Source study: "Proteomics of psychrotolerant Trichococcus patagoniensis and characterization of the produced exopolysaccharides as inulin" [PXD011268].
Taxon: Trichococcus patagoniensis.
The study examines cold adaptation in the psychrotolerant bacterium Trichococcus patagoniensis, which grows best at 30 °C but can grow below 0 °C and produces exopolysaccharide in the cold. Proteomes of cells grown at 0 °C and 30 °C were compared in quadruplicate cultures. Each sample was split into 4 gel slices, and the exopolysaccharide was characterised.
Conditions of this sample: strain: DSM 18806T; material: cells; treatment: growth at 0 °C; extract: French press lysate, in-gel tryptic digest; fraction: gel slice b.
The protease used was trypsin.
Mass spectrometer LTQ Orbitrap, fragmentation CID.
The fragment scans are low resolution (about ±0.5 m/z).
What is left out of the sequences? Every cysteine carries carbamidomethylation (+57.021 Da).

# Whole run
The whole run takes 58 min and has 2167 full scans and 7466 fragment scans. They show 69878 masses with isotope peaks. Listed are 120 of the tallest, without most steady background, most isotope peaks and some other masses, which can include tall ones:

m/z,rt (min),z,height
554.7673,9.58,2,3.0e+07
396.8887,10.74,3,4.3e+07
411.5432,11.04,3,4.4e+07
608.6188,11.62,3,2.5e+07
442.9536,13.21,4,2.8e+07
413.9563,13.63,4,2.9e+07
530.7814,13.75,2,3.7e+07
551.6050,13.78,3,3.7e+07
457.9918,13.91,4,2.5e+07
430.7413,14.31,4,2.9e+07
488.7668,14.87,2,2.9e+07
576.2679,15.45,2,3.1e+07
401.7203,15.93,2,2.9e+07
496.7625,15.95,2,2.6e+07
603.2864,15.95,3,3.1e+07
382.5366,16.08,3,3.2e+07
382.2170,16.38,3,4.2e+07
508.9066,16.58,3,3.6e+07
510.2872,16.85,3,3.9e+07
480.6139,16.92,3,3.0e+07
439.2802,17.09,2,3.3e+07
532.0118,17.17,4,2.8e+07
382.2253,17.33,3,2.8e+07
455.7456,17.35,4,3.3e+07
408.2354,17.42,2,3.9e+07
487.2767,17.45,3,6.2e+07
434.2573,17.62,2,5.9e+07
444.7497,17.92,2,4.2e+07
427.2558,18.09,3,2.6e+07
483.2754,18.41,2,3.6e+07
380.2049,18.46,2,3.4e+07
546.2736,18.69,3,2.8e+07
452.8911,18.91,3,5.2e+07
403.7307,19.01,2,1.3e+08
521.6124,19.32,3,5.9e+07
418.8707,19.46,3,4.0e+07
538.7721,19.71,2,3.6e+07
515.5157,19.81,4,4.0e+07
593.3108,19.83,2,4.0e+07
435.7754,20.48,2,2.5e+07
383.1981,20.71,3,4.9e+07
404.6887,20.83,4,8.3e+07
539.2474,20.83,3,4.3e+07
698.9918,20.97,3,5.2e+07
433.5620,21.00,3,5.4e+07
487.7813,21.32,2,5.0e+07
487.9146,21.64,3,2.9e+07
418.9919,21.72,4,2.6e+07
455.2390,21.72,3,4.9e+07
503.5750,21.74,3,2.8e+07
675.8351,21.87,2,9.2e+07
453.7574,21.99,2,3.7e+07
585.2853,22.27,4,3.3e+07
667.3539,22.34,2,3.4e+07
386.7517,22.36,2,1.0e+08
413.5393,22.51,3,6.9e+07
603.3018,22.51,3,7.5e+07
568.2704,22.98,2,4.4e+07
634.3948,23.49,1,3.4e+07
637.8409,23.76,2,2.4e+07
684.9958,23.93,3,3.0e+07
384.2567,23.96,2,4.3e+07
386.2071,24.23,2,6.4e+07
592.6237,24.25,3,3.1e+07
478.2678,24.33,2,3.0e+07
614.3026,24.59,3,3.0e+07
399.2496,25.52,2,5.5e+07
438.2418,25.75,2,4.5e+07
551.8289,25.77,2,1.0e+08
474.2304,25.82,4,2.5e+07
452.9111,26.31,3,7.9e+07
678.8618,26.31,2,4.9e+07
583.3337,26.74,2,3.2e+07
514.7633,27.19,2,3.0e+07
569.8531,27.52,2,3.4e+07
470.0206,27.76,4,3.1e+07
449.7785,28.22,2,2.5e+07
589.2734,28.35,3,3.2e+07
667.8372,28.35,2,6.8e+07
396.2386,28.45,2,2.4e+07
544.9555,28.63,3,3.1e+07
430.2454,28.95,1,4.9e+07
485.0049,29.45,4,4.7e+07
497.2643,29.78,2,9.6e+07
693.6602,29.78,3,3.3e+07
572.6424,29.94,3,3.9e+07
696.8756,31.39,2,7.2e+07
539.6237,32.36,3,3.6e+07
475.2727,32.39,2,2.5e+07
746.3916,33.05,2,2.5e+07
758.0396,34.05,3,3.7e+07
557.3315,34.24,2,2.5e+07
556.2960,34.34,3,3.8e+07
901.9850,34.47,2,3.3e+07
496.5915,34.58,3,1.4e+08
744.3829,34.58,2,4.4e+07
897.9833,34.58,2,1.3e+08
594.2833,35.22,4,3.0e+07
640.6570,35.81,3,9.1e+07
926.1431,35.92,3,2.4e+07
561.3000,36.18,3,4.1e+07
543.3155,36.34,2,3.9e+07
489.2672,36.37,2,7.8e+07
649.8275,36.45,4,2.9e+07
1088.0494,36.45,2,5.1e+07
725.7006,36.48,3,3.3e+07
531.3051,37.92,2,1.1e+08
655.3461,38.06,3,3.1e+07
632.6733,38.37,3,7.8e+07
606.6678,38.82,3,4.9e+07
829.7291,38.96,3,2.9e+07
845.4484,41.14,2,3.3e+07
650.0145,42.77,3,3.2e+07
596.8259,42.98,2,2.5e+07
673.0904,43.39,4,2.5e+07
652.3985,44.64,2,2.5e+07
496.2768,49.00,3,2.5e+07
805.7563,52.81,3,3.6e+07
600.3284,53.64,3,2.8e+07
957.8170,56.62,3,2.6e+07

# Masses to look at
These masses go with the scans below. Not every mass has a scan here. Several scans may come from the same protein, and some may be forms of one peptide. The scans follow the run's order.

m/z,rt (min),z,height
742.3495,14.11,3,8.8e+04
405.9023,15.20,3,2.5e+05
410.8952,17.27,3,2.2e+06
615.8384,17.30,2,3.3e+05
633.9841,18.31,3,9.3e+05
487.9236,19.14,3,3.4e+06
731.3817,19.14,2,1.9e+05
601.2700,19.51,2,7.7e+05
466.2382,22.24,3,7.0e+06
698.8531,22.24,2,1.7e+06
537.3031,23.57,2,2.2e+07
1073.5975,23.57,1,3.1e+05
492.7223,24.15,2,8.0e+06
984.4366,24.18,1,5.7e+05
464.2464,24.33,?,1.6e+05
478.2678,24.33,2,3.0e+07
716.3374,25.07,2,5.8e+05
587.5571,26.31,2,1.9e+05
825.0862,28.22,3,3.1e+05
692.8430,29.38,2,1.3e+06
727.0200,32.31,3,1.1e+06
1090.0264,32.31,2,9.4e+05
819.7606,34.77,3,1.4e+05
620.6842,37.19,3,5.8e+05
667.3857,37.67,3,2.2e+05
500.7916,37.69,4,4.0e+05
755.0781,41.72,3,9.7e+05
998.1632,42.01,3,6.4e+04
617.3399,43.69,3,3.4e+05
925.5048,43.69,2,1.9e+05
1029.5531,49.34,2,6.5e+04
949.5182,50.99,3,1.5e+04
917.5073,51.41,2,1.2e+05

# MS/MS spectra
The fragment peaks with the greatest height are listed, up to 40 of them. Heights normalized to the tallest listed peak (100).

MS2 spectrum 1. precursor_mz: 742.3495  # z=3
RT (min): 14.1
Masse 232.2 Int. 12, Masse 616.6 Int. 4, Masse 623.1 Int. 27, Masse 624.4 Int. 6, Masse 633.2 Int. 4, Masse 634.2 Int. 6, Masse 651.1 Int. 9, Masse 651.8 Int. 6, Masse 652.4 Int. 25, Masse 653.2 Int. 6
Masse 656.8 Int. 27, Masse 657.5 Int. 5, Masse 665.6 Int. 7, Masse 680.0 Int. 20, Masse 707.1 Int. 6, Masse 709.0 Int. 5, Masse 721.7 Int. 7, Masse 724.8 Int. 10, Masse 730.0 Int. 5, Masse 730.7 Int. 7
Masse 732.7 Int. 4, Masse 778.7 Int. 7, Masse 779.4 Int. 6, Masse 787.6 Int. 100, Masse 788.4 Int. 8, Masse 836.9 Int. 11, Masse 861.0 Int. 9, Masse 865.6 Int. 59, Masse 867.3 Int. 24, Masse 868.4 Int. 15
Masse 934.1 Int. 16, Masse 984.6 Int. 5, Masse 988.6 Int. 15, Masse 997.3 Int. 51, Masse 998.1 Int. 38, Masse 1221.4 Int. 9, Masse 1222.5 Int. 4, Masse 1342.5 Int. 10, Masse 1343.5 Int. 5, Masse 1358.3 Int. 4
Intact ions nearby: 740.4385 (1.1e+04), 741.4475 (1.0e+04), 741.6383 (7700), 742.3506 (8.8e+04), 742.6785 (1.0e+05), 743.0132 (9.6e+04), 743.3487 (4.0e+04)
What it could be:
1. WATHGVPSAENAHPHQSADGR (firm)
Protein: Glutamine--fructose-6-phosphate aminotransferase [isomerizing] (glmS, A0A2T5INW7)
Matched peaks:
- y2, 232.2
- y6, 633.2
- y8, 867.3
- y15(2+), 787.6
- y16(2+), 836.9
- y17(2+), 865.6
- y18(2+), 934.1
- y18(3+), 623.1
- y19(2+), 984.6
- y19(3+), 656.8
- b6, 652.4
- b12, 1221.4
- b13(2+), 680.0
- b16(2+), 861.0
- b19(2+), 997.3
- b19(3+), 665.6
- y14-H2O(2+), 730.0
- b6-H2O, 634.2
- b19-H2O(2+), 988.6
- a6, 624.4
- y8 M+1, 868.4
- b12 M+1, 1222.5

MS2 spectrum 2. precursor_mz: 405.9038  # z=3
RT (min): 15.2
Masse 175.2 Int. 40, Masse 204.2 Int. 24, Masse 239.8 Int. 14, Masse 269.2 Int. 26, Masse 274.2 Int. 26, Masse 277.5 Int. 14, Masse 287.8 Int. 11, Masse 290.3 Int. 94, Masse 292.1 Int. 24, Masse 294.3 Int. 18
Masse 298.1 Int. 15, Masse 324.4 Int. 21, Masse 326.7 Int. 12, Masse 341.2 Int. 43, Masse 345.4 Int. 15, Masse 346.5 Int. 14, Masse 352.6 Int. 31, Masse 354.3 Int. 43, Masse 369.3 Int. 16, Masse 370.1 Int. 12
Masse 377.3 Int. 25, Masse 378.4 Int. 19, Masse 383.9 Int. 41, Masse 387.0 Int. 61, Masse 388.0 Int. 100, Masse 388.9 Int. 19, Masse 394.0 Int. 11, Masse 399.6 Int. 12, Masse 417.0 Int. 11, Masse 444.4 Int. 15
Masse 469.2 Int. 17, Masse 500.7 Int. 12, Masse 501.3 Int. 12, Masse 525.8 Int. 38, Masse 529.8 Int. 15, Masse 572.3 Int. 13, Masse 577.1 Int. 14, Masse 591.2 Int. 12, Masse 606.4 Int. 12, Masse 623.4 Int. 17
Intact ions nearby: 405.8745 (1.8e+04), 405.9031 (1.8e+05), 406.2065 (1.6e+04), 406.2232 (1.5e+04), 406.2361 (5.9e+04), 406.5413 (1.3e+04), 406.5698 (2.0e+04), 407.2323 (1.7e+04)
What it could be: unknown

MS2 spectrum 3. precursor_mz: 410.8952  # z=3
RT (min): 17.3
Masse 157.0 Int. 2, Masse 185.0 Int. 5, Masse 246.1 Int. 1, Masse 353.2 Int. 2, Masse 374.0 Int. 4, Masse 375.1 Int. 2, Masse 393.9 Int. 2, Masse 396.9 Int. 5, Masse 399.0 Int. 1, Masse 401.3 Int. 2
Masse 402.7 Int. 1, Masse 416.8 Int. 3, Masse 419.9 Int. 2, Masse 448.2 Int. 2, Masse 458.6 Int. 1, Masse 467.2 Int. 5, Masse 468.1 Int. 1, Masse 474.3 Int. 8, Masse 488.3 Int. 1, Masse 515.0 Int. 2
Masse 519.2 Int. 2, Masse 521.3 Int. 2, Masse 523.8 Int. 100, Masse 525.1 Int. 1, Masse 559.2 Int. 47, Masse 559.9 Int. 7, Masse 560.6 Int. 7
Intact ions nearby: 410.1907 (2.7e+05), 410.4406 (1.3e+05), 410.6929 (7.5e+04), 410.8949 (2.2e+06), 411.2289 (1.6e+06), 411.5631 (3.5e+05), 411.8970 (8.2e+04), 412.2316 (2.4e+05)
What it could be:
1. IAVDSEKLAER (firm)
Protein: Ferrous iron transport protein B (C8U37_10218, A0A2T5IQ14)
Matched peaks:
- y7(2+), 416.8
- y8(2+), 474.3
- y9(2+), 523.8
- y10(2+), 559.2
- b2, 185.0

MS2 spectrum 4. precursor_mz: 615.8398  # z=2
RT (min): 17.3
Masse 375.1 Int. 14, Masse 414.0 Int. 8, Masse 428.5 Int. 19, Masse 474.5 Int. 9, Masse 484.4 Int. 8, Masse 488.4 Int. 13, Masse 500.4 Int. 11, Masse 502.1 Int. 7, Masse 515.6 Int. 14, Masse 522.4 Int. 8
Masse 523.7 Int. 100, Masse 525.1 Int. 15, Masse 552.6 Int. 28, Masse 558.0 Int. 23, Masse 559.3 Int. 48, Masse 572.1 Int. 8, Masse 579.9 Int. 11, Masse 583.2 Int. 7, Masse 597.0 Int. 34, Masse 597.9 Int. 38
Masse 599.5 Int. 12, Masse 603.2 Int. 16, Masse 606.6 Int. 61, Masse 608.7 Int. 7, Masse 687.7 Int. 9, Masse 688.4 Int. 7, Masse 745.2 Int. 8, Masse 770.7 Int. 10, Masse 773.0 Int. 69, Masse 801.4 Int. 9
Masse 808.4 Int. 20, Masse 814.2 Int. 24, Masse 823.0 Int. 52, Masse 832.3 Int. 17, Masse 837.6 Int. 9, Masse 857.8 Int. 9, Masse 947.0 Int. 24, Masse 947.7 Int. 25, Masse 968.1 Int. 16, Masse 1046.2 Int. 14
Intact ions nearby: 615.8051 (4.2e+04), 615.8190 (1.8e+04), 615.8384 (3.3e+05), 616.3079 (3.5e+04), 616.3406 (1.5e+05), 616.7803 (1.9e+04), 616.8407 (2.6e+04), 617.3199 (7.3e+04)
What it could be:
1. IAVDSEKLAER (firm)
Protein: Ferrous iron transport protein B (C8U37_10218, A0A2T5IQ14)
Matched peaks:
- y3, 375.1
- y4, 488.4
- y6, 745.2
- y7, 832.3
- y9(2+), 523.7
- y10(2+), 559.3
- precursor-H2O(2+), 606.6

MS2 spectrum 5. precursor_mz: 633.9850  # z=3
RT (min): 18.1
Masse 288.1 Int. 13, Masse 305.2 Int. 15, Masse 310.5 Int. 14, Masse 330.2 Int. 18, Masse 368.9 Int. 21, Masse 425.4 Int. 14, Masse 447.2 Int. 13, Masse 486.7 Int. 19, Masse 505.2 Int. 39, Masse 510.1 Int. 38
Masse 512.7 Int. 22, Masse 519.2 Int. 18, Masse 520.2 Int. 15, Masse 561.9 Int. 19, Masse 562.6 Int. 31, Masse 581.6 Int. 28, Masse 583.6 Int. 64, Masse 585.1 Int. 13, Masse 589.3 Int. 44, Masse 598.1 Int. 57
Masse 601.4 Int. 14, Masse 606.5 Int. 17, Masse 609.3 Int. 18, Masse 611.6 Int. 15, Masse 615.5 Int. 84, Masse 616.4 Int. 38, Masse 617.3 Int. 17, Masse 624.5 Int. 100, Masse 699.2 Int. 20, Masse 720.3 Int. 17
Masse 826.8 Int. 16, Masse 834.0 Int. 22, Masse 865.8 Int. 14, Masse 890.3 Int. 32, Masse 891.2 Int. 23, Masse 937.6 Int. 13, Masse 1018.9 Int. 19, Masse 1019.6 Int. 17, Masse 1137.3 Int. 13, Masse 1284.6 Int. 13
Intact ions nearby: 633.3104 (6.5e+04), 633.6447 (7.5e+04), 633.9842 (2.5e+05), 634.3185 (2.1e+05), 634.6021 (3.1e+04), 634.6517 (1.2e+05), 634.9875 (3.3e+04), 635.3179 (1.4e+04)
What it could be: not identified

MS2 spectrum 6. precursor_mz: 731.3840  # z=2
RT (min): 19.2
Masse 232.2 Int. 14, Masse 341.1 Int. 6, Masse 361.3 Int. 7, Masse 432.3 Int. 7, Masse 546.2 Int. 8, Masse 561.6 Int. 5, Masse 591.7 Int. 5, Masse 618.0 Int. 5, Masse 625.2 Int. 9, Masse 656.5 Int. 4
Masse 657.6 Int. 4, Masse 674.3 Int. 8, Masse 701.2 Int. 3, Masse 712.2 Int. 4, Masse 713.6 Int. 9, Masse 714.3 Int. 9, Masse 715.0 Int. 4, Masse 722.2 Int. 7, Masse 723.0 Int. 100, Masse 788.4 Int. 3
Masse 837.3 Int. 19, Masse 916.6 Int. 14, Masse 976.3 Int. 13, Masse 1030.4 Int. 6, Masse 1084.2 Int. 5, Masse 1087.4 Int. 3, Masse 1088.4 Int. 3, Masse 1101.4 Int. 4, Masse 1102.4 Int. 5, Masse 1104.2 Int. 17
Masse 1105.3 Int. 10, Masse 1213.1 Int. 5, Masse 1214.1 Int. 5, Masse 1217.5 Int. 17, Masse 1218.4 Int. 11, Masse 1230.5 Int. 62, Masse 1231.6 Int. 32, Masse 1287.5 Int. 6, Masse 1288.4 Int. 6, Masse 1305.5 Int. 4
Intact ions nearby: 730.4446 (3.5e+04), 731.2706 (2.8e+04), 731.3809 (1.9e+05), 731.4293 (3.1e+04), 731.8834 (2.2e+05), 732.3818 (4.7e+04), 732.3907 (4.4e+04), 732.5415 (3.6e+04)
What it could be:
1. NIIQRYQNAEGR (firm)
Protein: Glutamine--fructose-6-phosphate aminotransferase [isomerizing] (glmS, A0A2T5INW7)
Matched peaks:
- y2, 232.2
- y3, 361.3
- y4, 432.3
- y5, 546.2
- y6, 674.3
- y7, 837.3
- y10(2+), 618.0
- b3, 341.1
- b5, 625.2
- b6, 788.4
- b7, 916.6
- b8, 1030.4
- b9, 1101.4
- b10, 1230.5
- b11, 1287.5
- y8-NH3, 976.3
- y10-NH3, 1217.5
- y10-NH3 M+1, 1218.4
- b10 M+1, 1231.6

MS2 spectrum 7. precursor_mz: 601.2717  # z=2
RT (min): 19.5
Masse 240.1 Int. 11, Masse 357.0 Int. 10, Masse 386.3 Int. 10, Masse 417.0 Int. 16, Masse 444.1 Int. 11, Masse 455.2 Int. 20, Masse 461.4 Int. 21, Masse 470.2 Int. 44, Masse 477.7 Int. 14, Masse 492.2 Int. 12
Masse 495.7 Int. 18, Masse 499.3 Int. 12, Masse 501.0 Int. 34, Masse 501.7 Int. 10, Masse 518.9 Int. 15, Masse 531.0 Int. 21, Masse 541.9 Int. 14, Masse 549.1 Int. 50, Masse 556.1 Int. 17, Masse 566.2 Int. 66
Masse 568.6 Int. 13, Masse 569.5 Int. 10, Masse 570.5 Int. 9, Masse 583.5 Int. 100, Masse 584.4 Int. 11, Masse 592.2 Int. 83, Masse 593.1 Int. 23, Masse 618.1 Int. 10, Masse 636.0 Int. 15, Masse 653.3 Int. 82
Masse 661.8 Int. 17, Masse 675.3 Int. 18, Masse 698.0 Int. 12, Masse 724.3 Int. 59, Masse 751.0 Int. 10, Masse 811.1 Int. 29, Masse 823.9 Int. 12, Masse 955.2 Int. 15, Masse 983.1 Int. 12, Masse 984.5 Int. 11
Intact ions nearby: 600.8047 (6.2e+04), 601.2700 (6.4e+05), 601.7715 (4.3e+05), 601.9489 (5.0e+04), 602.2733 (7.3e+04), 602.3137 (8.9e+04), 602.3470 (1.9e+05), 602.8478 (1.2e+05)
What it could be:
1. FDQSASPMYR (firm)
Protein: Ribonuclease J (rnj, A0A2T5IRE2)
Matched peaks:
- y4, 566.2
- y5, 653.3
- y6, 724.3
- y7, 811.1
- y8(2+), 470.2
- b5, 549.1
- b6-H2O, 618.1
- precursor-H2O(2+), 592.2

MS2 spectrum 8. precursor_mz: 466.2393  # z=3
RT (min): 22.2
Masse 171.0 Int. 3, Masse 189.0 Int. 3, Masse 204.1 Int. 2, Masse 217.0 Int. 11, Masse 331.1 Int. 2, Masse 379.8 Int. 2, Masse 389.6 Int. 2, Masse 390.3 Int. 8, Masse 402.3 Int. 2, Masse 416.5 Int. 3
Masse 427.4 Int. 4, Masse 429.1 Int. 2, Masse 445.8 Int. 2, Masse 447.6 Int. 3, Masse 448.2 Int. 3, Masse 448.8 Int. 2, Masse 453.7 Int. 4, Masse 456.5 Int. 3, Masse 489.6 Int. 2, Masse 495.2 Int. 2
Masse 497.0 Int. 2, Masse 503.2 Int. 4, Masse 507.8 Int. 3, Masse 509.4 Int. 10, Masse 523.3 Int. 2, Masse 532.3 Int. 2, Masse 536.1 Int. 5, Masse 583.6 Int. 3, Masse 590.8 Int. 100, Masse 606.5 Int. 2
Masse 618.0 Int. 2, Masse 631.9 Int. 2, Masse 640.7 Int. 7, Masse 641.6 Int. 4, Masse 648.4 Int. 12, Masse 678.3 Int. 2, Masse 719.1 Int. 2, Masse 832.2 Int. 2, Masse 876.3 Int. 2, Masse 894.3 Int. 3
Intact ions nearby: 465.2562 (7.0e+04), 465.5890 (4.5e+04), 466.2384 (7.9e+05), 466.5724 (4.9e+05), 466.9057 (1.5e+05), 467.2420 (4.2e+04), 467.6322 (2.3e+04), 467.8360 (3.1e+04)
What it could be:
1. TDYGKITDIGEGK (firm)
Protein: Ribonuclease J (rnj, A0A2T5IRE2)
Matched peaks:
- y2, 204.1
- y5, 503.2
- y7, 719.1
- y10(2+), 509.4
- y11(2+), 590.8
- y12(2+), 648.4
- b2, 217.0
- b6, 678.3
- b8, 894.3
- a2, 189.0
- y4 or b7(2+), 390.3

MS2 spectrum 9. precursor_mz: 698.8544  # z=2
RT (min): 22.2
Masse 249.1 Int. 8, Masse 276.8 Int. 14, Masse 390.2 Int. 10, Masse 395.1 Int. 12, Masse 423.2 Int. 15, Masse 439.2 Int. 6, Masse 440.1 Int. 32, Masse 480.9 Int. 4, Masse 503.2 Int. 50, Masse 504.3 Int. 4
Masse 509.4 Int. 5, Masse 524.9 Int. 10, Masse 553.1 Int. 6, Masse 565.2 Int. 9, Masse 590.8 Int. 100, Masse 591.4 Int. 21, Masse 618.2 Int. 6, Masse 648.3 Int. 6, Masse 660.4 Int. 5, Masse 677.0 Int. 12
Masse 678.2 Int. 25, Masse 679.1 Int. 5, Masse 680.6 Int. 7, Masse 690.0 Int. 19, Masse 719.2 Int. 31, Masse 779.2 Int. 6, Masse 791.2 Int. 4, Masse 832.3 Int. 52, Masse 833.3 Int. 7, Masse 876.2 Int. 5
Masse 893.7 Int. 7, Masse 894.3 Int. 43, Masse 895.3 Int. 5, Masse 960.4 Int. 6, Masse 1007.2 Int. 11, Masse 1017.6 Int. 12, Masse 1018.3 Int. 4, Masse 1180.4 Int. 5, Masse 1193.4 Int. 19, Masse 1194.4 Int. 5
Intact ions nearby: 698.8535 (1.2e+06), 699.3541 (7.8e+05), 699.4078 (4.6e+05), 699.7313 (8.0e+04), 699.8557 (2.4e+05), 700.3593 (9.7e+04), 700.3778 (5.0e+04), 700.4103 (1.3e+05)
The same neutral mass as scan 8, in a different charge state and at about the same time. Shared peaks include that scan's b6, b8, y5, y7, y10(2+), y11(2+) and y12(2+).
What it could be:
1. TDYGKITDIGEGK (firm)
Protein: Ribonuclease J (rnj, A0A2T5IRE2)
Matched peaks:
- y5, 503.2
- y6, 618.2
- y7, 719.2
- y8, 832.3
- y9, 960.4
- y9(2+), 480.9
- y10, 1017.6
- y10(2+), 509.4
- y11, 1180.4
- y11(2+), 590.8
- y12(2+), 648.3
- b5, 565.2
- b6, 678.2
- b7, 779.2
- b8, 894.3
- b11, 1193.4
- b8-H2O, 876.2
- y4 or b7(2+), 390.2
- precursor-H2O(2+), 690.0
- y5 M+1, 504.3
- b6 M+1, 679.1
- y8 M+1, 833.3
- b8 M+1, 895.3
- b11 M+1, 1194.4

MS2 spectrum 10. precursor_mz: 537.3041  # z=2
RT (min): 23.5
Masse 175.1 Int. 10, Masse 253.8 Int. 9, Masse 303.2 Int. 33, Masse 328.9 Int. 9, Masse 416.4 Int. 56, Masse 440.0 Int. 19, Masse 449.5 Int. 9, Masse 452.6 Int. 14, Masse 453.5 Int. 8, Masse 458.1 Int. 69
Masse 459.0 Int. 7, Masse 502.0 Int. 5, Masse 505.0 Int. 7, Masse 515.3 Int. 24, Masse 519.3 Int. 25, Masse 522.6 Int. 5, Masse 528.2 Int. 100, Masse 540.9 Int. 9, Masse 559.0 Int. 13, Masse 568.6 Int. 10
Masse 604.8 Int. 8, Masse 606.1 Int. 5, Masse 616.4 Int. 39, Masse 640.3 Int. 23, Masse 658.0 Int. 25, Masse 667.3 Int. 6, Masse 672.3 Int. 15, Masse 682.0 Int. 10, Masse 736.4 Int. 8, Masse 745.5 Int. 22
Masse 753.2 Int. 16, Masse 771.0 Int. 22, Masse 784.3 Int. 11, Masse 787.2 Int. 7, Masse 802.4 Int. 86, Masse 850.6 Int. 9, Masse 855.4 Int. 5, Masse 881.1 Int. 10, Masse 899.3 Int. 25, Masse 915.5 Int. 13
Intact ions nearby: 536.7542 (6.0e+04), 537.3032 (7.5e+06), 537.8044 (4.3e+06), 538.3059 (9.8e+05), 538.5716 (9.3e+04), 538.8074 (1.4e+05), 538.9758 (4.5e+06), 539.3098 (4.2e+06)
What it could be:
1. ASIGETVLQR (firm)
Protein: Foldase protein PrsA (prsA, A0A2T5IQV6)
Matched peaks:
- y1, 175.1
- y2, 303.2
- y3, 416.4
- y4, 515.3
- y5, 616.4
- y6, 745.5
- y7, 802.4
- y8, 915.5
- y9(2+), 502.0
- b4, 328.9
- b5, 458.1
- b6, 559.0
- b9, 899.3
- y7-H2O, 784.3
- b5-H2O, 440.0
- b7-H2O, 640.3
- precursor-H2O(2+), 528.2
- b5 M+1, 459.0

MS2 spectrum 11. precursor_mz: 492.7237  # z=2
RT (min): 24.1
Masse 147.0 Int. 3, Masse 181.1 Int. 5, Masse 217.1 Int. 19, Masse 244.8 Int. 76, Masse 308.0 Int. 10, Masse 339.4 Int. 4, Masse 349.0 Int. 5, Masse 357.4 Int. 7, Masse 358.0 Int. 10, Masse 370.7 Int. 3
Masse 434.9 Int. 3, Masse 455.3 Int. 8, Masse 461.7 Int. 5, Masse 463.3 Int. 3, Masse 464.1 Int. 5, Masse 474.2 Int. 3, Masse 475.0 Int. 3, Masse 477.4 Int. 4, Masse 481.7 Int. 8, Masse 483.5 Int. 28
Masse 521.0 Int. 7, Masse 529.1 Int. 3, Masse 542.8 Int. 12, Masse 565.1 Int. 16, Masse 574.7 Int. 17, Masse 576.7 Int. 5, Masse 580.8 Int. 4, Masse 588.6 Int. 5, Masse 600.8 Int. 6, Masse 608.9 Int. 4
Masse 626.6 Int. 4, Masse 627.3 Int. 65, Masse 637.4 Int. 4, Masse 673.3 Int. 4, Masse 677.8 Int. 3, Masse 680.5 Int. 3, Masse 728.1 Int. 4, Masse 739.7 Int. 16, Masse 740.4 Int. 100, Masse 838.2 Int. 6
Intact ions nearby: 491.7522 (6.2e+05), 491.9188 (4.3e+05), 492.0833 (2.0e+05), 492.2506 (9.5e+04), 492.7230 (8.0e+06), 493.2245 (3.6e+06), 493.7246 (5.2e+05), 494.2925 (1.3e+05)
What it could be:
1. DELYDAMK (firm)
Protein: Foldase protein PrsA (prsA, A0A2T5IQV6)
Matched peaks:
- y1, 147.0
- y3, 349.0
- y4, 464.1
- y5, 627.3
- y6, 740.4
- y6(2+), 370.7
- b2, 244.8
- b3, 358.0
- b4, 521.0
- b7, 838.2
- a2, 217.1
- precursor-H2O(2+), 483.5

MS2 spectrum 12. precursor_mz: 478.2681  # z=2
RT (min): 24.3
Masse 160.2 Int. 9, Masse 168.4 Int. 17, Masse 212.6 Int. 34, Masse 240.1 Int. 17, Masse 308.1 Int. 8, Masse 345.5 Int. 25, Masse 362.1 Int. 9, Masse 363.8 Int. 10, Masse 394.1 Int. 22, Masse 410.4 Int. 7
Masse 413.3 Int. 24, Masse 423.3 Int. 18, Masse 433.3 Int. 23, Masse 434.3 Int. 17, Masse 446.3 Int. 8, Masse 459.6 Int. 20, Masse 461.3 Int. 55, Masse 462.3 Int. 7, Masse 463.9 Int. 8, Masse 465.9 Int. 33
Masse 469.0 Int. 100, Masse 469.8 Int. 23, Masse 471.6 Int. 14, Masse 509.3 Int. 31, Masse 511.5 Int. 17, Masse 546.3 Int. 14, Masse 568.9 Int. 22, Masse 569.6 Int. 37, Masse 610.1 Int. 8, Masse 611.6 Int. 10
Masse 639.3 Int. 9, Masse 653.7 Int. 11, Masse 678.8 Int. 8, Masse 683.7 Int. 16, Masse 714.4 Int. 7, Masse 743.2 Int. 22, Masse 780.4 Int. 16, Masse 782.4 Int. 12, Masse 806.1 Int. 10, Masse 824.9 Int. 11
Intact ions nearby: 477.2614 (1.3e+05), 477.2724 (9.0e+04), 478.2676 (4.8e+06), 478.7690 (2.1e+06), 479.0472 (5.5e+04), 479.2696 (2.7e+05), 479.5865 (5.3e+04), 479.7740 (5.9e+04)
What it could be: unknown

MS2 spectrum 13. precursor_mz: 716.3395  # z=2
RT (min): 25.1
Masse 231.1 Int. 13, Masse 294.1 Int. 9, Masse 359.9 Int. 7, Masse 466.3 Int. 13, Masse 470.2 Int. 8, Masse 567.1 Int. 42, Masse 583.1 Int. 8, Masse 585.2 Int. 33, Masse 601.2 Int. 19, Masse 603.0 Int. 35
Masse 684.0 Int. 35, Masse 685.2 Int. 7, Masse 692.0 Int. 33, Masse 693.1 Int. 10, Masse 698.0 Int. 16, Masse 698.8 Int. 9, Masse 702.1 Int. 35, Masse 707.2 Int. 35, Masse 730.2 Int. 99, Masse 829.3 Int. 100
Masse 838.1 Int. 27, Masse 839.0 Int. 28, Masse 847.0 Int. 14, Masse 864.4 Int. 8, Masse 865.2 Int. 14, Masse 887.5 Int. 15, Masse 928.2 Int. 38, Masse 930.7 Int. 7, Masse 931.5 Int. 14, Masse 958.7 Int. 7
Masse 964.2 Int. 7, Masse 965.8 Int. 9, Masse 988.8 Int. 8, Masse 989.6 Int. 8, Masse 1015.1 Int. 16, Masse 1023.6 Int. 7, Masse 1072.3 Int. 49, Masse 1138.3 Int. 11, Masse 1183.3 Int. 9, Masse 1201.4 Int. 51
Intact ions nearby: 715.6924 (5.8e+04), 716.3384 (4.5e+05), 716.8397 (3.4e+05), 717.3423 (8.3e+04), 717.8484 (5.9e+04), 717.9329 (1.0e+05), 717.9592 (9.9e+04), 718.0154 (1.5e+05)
What it could be:
1. TEEGSVVYTGDFK (firm)
Protein: Ribonuclease J (rnj, A0A2T5IRE2)
Matched peaks:
- y2, 294.1
- y4, 466.3
- y5, 567.1
- y6, 730.2
- y7, 829.3
- y8, 928.2
- y9, 1015.1
- y10, 1072.3
- y11, 1201.4
- y11(2+), 601.2
- b2, 231.1
- b3, 359.9
- b6, 603.0
- b7, 702.1
- b8, 865.2
- b11, 1138.3
- y11-H2O, 1183.3
- b6-H2O, 585.2
- precursor-H2O(2+), 707.2

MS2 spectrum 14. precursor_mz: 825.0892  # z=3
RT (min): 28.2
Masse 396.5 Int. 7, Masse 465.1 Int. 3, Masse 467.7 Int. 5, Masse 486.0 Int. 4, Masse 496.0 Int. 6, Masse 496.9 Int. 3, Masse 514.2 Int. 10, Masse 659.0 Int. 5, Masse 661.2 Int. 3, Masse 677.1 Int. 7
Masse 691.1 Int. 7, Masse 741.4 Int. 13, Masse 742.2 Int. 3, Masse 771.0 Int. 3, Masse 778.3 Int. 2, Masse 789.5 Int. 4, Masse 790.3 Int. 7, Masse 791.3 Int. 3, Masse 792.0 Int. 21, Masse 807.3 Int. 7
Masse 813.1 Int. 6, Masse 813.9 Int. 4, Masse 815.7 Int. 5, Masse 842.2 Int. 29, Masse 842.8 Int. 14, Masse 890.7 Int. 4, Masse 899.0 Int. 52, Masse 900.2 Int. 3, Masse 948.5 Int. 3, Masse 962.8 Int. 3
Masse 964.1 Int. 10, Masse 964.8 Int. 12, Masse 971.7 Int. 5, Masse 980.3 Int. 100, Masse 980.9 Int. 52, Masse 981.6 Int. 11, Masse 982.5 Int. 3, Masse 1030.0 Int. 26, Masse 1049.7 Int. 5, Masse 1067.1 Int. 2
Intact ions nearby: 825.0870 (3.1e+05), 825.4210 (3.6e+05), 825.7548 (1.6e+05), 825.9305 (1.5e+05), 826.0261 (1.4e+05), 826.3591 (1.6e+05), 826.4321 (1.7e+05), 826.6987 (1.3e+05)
What it could be:
1. EGDLVYITTTPSTAM[+15.9949]ETTVAKTK (good)
Protein: Ribonuclease J (rnj, A0A2T5IRE2)
Matched peaks:
- y13(2+), 691.1
- y14(2+), 741.4
- y15(2+), 792.0
- y16(2+), 842.2
- y17(2+), 899.0
- y18(2+), 980.3
- y19(2+), 1030.0
- b5, 514.2
- b6, 677.1
- b7, 790.3
- b18(2+), 964.8
- b7 M+1, 791.3

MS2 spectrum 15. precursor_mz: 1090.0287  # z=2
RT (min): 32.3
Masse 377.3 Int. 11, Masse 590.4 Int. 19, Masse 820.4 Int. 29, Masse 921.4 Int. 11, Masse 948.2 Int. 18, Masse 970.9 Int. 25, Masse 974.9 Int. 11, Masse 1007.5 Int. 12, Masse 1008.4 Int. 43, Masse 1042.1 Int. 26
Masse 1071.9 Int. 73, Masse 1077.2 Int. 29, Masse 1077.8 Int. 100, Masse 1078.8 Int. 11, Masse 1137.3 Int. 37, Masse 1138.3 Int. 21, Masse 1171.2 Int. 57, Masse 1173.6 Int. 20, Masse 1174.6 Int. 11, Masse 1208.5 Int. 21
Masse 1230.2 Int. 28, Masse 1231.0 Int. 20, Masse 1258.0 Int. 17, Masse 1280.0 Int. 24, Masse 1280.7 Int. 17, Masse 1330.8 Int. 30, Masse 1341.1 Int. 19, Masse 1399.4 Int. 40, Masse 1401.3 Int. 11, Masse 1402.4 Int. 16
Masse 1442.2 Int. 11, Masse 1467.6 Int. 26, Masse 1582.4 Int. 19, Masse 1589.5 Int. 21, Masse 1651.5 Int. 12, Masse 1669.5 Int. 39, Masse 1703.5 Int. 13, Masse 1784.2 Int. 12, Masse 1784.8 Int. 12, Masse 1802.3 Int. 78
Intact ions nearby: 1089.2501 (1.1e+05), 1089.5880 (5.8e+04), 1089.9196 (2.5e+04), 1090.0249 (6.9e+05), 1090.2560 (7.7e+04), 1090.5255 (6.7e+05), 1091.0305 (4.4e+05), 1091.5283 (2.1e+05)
What it could be:
1. VLALLSDSGDAESTTENVSDR (firm)
Protein: Ribonuclease J (rnj, A0A2T5IRE2)
Matched peaks:
- y5, 590.4
- y7, 820.4
- y8, 921.4
- y9, 1008.4
- y10, 1137.3
- y11, 1208.5
- y14, 1467.6
- y15, 1582.4
- y16, 1669.5
- y18(2+), 948.2
- b12, 1171.2
- b16, 1589.5
- b17, 1703.5
- y16-H2O, 1651.5
- y19-H2O(2+), 974.9
- b18-H2O, 1784.8
- y10 M+1, 1138.3

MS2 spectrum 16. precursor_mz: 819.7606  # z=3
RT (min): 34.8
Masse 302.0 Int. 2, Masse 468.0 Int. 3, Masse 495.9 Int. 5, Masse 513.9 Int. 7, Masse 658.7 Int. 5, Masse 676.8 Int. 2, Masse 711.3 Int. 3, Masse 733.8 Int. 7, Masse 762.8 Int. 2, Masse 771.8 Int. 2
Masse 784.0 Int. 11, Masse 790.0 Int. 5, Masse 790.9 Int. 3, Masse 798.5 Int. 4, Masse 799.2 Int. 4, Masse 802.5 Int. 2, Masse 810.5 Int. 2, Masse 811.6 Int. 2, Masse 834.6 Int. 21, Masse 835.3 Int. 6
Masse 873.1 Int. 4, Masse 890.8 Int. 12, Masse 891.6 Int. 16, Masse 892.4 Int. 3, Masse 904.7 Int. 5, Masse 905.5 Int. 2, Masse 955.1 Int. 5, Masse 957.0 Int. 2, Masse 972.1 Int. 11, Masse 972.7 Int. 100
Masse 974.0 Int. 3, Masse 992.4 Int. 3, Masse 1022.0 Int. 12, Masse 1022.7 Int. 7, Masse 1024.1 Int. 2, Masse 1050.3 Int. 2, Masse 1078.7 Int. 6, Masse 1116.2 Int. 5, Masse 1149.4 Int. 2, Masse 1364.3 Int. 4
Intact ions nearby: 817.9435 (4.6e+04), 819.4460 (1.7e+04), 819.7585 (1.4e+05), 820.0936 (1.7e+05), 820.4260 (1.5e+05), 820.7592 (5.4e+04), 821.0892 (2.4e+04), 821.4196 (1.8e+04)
Compared with scan 14, the neutral mass is about 15.99 Da lighter. The peaks in common include that scan's b5. Shifted by that mass, divided by the ion's charge: that scan's y15(2+) to 784.0, y16(2+) to 834.6, y17(2+) to 890.8, y18(2+) to 972.7, y19(2+) to 1022.0.
What it could be:
1. EGDLVYITTTPSTAMETTVAKTK (good)
Protein: Ribonuclease J (rnj, A0A2T5IRE2)
Matched peaks:
- y15(2+), 784.0
- y16(2+), 834.6
- y17(2+), 890.8
- y18(2+), 972.7
- y19(2+), 1022.0
- y20(2+), 1078.7
- b3, 302.0
- b5, 513.9
- b9, 992.4

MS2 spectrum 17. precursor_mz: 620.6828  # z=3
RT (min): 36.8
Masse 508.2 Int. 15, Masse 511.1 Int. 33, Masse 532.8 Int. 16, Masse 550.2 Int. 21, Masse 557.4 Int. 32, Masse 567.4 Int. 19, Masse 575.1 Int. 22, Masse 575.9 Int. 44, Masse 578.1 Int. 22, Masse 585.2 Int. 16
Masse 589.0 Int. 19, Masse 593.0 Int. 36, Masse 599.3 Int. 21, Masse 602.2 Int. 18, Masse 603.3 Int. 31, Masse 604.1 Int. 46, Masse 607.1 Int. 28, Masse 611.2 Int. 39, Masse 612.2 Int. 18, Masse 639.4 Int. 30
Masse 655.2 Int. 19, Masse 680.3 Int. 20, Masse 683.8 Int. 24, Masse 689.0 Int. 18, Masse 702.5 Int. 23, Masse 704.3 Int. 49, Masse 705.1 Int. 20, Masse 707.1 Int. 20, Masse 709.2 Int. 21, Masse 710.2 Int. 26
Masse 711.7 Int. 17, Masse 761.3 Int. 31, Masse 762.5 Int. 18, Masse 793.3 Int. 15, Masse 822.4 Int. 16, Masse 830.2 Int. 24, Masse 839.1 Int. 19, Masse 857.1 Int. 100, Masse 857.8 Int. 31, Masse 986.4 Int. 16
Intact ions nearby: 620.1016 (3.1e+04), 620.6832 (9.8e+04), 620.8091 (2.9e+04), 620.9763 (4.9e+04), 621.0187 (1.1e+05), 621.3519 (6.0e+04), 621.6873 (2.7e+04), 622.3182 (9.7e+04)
What it could be:
1. KPVILPIIM[+15.9949]EASNYQK (firm)
Protein: Ribonuclease J (rnj, A0A2T5IRE2)
Matched peaks:
- y5, 639.4
- y6, 710.2
- y7, 839.1
- y8, 986.4
- y9(2+), 550.2
- b7, 761.3
- b9(2+), 511.1
- b10(2+), 575.9
- b11(2+), 611.2
- b14(2+), 793.3
- b15(2+), 857.8
- y11(2+) or b12(2+), 655.2
- y12(2+) or b13(2+), 711.7
- b7 M+1, 762.5

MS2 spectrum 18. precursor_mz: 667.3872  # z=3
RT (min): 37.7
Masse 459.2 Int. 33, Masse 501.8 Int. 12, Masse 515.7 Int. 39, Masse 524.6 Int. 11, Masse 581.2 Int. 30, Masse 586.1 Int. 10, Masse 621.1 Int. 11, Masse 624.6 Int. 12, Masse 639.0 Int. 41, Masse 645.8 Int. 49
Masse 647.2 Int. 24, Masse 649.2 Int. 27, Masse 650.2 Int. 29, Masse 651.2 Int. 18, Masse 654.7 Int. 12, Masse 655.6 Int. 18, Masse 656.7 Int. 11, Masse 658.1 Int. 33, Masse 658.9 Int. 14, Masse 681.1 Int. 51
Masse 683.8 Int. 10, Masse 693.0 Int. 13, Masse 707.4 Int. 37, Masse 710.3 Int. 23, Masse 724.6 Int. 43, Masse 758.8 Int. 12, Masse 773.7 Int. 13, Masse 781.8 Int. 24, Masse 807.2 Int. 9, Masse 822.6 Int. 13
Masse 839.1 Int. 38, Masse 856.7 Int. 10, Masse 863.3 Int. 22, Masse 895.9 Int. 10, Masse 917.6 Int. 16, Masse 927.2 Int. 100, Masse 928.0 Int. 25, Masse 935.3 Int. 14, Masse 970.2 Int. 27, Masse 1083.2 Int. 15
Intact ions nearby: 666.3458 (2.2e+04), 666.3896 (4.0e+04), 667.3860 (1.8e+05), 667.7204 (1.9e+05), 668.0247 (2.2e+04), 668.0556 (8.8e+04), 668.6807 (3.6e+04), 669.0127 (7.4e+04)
Relative to scan 17, the neutral mass is about 140.11 Da heavier. Recurring here: that scan's y5, y6 and y7. Shifted by that mass, divided by the ion's charge: that scan's b9(2+) to 581.2 (b10(2+) here), b10(2+) to 645.8 (b11(2+) here), b11(2+) to 681.1 (b12(2+) here), b14(2+) to 863.3 (b15(2+) here).
What it could be:
1. RKPVILPIIMEASNYQK (firm)
Protein: Ribonuclease J (rnj, A0A2T5IRE2)
Matched peaks:
- y5, 639.0
- y6, 710.3
- y7, 839.1
- y8, 970.2
- y9, 1083.2
- y11(2+), 647.2
- b6, 707.4
- b8, 917.6
- b8(2+), 459.2
- b9(2+), 515.7
- b10(2+), 581.2
- b11(2+), 645.8
- b12(2+), 681.1
- b13(2+), 724.6
- b14(2+), 781.8
- b15(2+), 863.3
- b16(2+), 927.2
- y5-H2O, 621.1

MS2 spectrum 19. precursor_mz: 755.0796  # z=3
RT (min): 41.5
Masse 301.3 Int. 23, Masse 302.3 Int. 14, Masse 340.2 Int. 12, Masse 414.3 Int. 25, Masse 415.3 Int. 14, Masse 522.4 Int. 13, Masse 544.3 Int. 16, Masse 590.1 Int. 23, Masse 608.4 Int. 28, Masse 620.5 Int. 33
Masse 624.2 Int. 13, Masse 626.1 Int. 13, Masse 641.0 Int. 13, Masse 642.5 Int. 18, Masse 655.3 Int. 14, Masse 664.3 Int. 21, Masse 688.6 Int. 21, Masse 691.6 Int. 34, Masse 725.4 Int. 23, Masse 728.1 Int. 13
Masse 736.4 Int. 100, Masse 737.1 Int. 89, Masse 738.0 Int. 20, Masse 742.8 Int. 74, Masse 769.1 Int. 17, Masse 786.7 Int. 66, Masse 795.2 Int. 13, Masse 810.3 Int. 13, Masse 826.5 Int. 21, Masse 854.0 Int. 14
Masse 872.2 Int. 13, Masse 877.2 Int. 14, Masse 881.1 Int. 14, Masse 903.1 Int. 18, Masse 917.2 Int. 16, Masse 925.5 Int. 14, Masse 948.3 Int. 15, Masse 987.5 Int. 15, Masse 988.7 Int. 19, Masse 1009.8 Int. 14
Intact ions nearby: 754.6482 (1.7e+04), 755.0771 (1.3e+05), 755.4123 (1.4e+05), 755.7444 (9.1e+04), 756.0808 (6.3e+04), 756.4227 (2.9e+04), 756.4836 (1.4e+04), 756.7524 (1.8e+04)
What it could be:
1. VKEWGYPALTITNVAGSTLSR (tentative)
Protein: Glutamine--fructose-6-phosphate aminotransferase [isomerizing] (glmS, A0A2T5INW7), if the peptide is right
Matched peaks:
- y6, 620.5
- y7, 691.6
- b13(2+), 737.1
- b14(2+), 786.7
- b3-NH3, 340.2

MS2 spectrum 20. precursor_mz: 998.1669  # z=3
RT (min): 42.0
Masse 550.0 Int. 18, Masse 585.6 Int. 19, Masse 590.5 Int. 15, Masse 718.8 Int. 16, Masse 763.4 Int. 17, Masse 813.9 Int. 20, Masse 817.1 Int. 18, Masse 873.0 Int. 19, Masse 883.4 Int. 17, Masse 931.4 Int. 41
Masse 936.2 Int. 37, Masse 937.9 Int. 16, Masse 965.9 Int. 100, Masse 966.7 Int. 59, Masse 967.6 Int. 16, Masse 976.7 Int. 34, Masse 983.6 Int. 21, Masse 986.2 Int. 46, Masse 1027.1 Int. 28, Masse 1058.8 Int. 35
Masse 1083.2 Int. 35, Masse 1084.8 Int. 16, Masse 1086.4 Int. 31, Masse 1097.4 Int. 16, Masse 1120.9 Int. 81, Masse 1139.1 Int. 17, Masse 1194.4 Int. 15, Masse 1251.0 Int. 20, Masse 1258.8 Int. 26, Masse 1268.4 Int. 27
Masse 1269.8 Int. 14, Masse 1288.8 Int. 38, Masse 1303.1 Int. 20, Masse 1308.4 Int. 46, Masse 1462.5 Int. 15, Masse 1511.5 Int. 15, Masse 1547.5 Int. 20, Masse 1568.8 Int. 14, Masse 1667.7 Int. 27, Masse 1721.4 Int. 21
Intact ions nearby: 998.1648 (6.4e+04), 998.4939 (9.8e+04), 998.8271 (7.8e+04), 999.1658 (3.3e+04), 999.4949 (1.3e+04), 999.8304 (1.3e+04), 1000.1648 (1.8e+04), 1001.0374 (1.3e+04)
What it could be:
1. ITDIGEGKVLALLSDSGDAESTTENVSDR (good)
Protein: Ribonuclease J (rnj, A0A2T5IRE2)
Matched peaks:
- y5, 590.5
- b11, 1097.4
- b15(2+), 763.4
- b26(2+), 1308.4

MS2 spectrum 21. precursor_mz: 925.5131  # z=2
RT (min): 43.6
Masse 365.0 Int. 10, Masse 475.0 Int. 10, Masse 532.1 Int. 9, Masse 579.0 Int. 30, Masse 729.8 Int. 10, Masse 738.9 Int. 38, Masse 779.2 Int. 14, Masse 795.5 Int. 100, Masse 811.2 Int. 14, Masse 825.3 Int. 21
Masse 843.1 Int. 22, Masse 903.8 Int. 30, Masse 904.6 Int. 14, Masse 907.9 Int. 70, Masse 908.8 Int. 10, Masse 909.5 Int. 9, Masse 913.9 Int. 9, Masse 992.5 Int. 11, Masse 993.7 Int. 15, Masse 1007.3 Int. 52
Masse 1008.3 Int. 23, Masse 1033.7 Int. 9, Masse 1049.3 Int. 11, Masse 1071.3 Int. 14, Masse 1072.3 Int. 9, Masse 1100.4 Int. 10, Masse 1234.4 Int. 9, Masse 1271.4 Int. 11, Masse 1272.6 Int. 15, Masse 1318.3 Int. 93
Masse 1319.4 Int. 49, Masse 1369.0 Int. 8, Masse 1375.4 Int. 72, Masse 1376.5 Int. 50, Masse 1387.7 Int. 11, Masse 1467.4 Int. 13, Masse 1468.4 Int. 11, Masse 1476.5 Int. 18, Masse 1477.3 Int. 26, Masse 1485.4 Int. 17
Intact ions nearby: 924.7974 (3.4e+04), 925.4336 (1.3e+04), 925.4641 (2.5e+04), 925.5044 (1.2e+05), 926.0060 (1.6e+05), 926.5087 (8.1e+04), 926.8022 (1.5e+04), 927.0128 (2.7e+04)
What it could be:
1. IFLTGPTLVETVDVAM[+15.9949]K (firm)
Protein: Ribonuclease J (rnj, A0A2T5IRE2)
Matched peaks:
- y3, 365.0
- y5, 579.0
- y7, 779.2
- y9, 1007.3
- y12, 1318.3
- y13, 1375.4
- y14, 1476.5
- y14(2+), 738.9
- y15(2+), 795.5
- b4, 475.0
- b5, 532.1
- b8, 843.1
- b10, 1071.3
- b12, 1271.4
- b14, 1485.4
- b8-H2O, 825.3
- y9 M+1, 1008.3
- b10 M+1, 1072.3
- y12 M+1, 1319.4
- y13 M+1, 1376.5

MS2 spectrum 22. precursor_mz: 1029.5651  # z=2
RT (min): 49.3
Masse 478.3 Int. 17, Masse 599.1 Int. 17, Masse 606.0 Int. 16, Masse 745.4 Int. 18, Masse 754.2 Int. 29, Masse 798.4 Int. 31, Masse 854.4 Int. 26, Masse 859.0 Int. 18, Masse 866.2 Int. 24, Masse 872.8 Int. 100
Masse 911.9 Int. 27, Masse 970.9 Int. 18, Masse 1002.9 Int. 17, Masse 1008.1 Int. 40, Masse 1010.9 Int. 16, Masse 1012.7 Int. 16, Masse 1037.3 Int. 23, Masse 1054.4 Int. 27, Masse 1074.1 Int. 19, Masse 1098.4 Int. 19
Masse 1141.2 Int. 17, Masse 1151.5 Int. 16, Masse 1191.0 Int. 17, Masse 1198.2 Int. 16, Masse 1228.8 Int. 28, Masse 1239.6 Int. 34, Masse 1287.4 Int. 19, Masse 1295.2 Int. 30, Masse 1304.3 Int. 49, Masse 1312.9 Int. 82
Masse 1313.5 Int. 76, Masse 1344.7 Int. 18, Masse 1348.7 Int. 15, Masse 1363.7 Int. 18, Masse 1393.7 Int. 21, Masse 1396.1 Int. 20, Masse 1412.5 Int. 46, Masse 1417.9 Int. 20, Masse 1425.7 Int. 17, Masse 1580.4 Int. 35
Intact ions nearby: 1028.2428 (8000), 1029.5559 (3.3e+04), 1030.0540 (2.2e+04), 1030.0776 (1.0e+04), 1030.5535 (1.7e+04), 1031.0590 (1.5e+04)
What it could be:
1. SIIPMVIGTGCAIPGIMATR (speculative)
Protein: Ferrous iron transport protein B (C8U37_10218, A0A2T5IQ14), if the peptide is right
Matched peaks:
- y4, 478.3
- y7, 745.4
- y13, 1304.3
- y17(2+), 872.8
- b7, 754.2
- b13, 1313.5
- b16, 1580.4
- y13-NH3, 1287.4

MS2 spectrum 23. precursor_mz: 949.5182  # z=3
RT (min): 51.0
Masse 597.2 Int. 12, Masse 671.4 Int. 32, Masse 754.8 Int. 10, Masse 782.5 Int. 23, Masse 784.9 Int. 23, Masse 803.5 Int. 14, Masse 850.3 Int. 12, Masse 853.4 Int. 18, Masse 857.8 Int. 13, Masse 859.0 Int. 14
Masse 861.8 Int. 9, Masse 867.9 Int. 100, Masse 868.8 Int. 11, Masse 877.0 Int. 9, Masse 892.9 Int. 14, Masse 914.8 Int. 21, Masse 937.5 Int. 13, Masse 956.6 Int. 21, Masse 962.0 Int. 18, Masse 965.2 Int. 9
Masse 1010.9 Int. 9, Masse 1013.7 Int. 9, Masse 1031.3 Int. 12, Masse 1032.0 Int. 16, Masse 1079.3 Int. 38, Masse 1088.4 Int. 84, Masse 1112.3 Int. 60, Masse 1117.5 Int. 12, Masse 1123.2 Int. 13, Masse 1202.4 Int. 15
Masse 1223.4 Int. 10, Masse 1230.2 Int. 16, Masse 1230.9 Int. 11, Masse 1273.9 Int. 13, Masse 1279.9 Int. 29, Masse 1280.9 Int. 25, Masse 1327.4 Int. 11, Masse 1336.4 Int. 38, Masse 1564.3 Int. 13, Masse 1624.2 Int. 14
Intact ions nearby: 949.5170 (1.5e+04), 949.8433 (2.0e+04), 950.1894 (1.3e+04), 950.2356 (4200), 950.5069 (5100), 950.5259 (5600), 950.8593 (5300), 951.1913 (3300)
What it could be:
1. MHMTGQVPAGNVLIDGIGVGDIGNIVLR (good)
Protein: Ribonuclease J (rnj, A0A2T5IRE2)
Matched peaks:
- y6, 671.4
- y9, 956.6
- y11, 1112.3
- y16, 1624.2
- b12, 1223.4
- b17(2+), 867.9
- b22(2+), 1088.4
- b23(2+), 1117.5
- b25(2+), 1230.9
- b17-H2O(2+), 859.0
- b21(2+) or y21(2+), 1032.0
- b27(2+) or b13, 1336.4

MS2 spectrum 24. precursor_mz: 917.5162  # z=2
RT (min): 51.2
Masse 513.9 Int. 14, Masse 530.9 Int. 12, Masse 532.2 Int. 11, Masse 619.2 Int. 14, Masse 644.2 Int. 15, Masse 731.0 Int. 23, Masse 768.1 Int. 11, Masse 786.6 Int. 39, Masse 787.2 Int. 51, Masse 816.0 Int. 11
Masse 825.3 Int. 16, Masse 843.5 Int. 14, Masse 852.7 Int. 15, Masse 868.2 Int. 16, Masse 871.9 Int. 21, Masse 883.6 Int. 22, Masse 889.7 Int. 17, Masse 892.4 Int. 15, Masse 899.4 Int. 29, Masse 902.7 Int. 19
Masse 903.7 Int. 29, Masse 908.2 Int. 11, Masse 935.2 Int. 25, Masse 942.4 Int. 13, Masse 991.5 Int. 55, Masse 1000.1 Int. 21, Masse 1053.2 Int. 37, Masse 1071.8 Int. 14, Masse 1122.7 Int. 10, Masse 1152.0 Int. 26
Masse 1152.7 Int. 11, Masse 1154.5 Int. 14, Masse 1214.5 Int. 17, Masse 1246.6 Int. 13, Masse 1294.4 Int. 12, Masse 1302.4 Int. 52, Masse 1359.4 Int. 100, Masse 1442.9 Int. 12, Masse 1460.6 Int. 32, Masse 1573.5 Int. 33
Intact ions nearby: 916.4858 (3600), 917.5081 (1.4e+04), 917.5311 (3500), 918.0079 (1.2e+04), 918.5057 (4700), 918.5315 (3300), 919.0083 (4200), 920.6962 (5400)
Compared with scan 21, the neutral mass is about 15.99 Da lighter. Shared peaks include scan 21's b5 and b8. Shifted by that mass, divided by the ion's charge: that scan's y9 to 991.5, y12 to 1302.4, y13 to 1359.4, y14 to 1460.6, y14(2+) to 731.0.
What it could be:
1. IFLTGPTLVETVDVAMK (good)
Protein: Ribonuclease J (rnj, A0A2T5IRE2)
Matched peaks:
- y8, 892.4
- y9, 991.5
- y12, 1302.4
- y13, 1359.4
- y14, 1460.6
- y14(2+), 731.0
- y15, 1573.5
- y15(2+), 787.2
- b5, 532.2
- b8, 843.5
- b9, 942.4
- y6-H2O, 644.2
- b5-H2O, 513.9
- b8-H2O, 825.3
- b11-H2O, 1154.5
- precursor-H2O(2+), 908.2

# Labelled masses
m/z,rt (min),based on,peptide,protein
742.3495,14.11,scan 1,WATHGVPSAENAHPHQSADGR,glmS
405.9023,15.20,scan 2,no label,-
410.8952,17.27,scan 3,IAVDSEKLAER,Ferrous iron transport protein B (A0A2T5IQ14)
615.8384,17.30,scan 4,IAVDSEKLAER,Ferrous iron transport protein B (A0A2T5IQ14)
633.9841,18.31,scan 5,no label,-
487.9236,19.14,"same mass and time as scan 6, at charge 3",NIIQRYQNAEGR,glmS
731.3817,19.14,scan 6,NIIQRYQNAEGR,glmS
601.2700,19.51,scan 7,FDQSASPMYR,rnj
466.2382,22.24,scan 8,TDYGKITDIGEGK,rnj
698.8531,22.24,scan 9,TDYGKITDIGEGK,rnj
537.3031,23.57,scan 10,ASIGETVLQR,prsA
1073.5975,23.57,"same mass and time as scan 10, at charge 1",ASIGETVLQR,prsA
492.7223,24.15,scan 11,DELYDAMK,prsA
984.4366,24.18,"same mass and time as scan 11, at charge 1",DELYDAMK,prsA
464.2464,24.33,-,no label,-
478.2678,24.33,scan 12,no label,-
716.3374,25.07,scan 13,TEEGSVVYTGDFK,rnj
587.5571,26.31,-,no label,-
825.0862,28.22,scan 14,EGDLVYITTTPSTAM[+15.9949]ETTVAKTK,rnj
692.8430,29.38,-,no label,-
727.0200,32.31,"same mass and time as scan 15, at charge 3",VLALLSDSGDAESTTENVSDR,rnj
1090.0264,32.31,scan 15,VLALLSDSGDAESTTENVSDR,rnj
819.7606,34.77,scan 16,EGDLVYITTTPSTAMETTVAKTK,rnj
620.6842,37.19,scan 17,KPVILPIIM[+15.9949]EASNYQK,rnj
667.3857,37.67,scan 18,RKPVILPIIMEASNYQK,rnj
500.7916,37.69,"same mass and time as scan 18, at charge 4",RKPVILPIIMEASNYQK,rnj
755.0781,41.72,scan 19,VKEWGYPALTITNVAGSTLSR (uncertain),"glmS, if the peptide is right"
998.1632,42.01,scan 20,ITDIGEGKVLALLSDSGDAESTTENVSDR,rnj
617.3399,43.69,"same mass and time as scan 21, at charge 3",IFLTGPTLVETVDVAM[+15.9949]K,rnj
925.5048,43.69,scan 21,IFLTGPTLVETVDVAM[+15.9949]K,rnj
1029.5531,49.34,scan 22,SIIPMVIGTGCAIPGIMATR (only a guess),"Ferrous iron transport protein B (A0A2T5IQ14), if the peptide is right"
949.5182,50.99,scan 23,MHMTGQVPAGNVLIDGIGVGDIGNIVLR,rnj
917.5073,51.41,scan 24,IFLTGPTLVETVDVAMK,rnj

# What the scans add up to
- Scans 1 and 6: 2 peptides of Glutamine--fructose-6-phosphate aminotransferase [isomerizing] (glmS, A0A2T5INW7). These scans cover residues 74-94 and 267-278 of its 602 residues. Scan 19 may belong here too.
- Scans 7, 8, 9, 13, 14, 15, 16, 17, 18, 20, 21, 23 and 24: 10 peptides of Ribonuclease J (rnj, A0A2T5IRE2). These scans cover residues 150-206, 249-265, 321-343, 426-453 and 541-557 of its 559 residues.
- Scans 10 and 11: 2 peptides of Foldase protein PrsA (prsA, A0A2T5IQV6). These scans cover residues 38-55 of its 321 residues.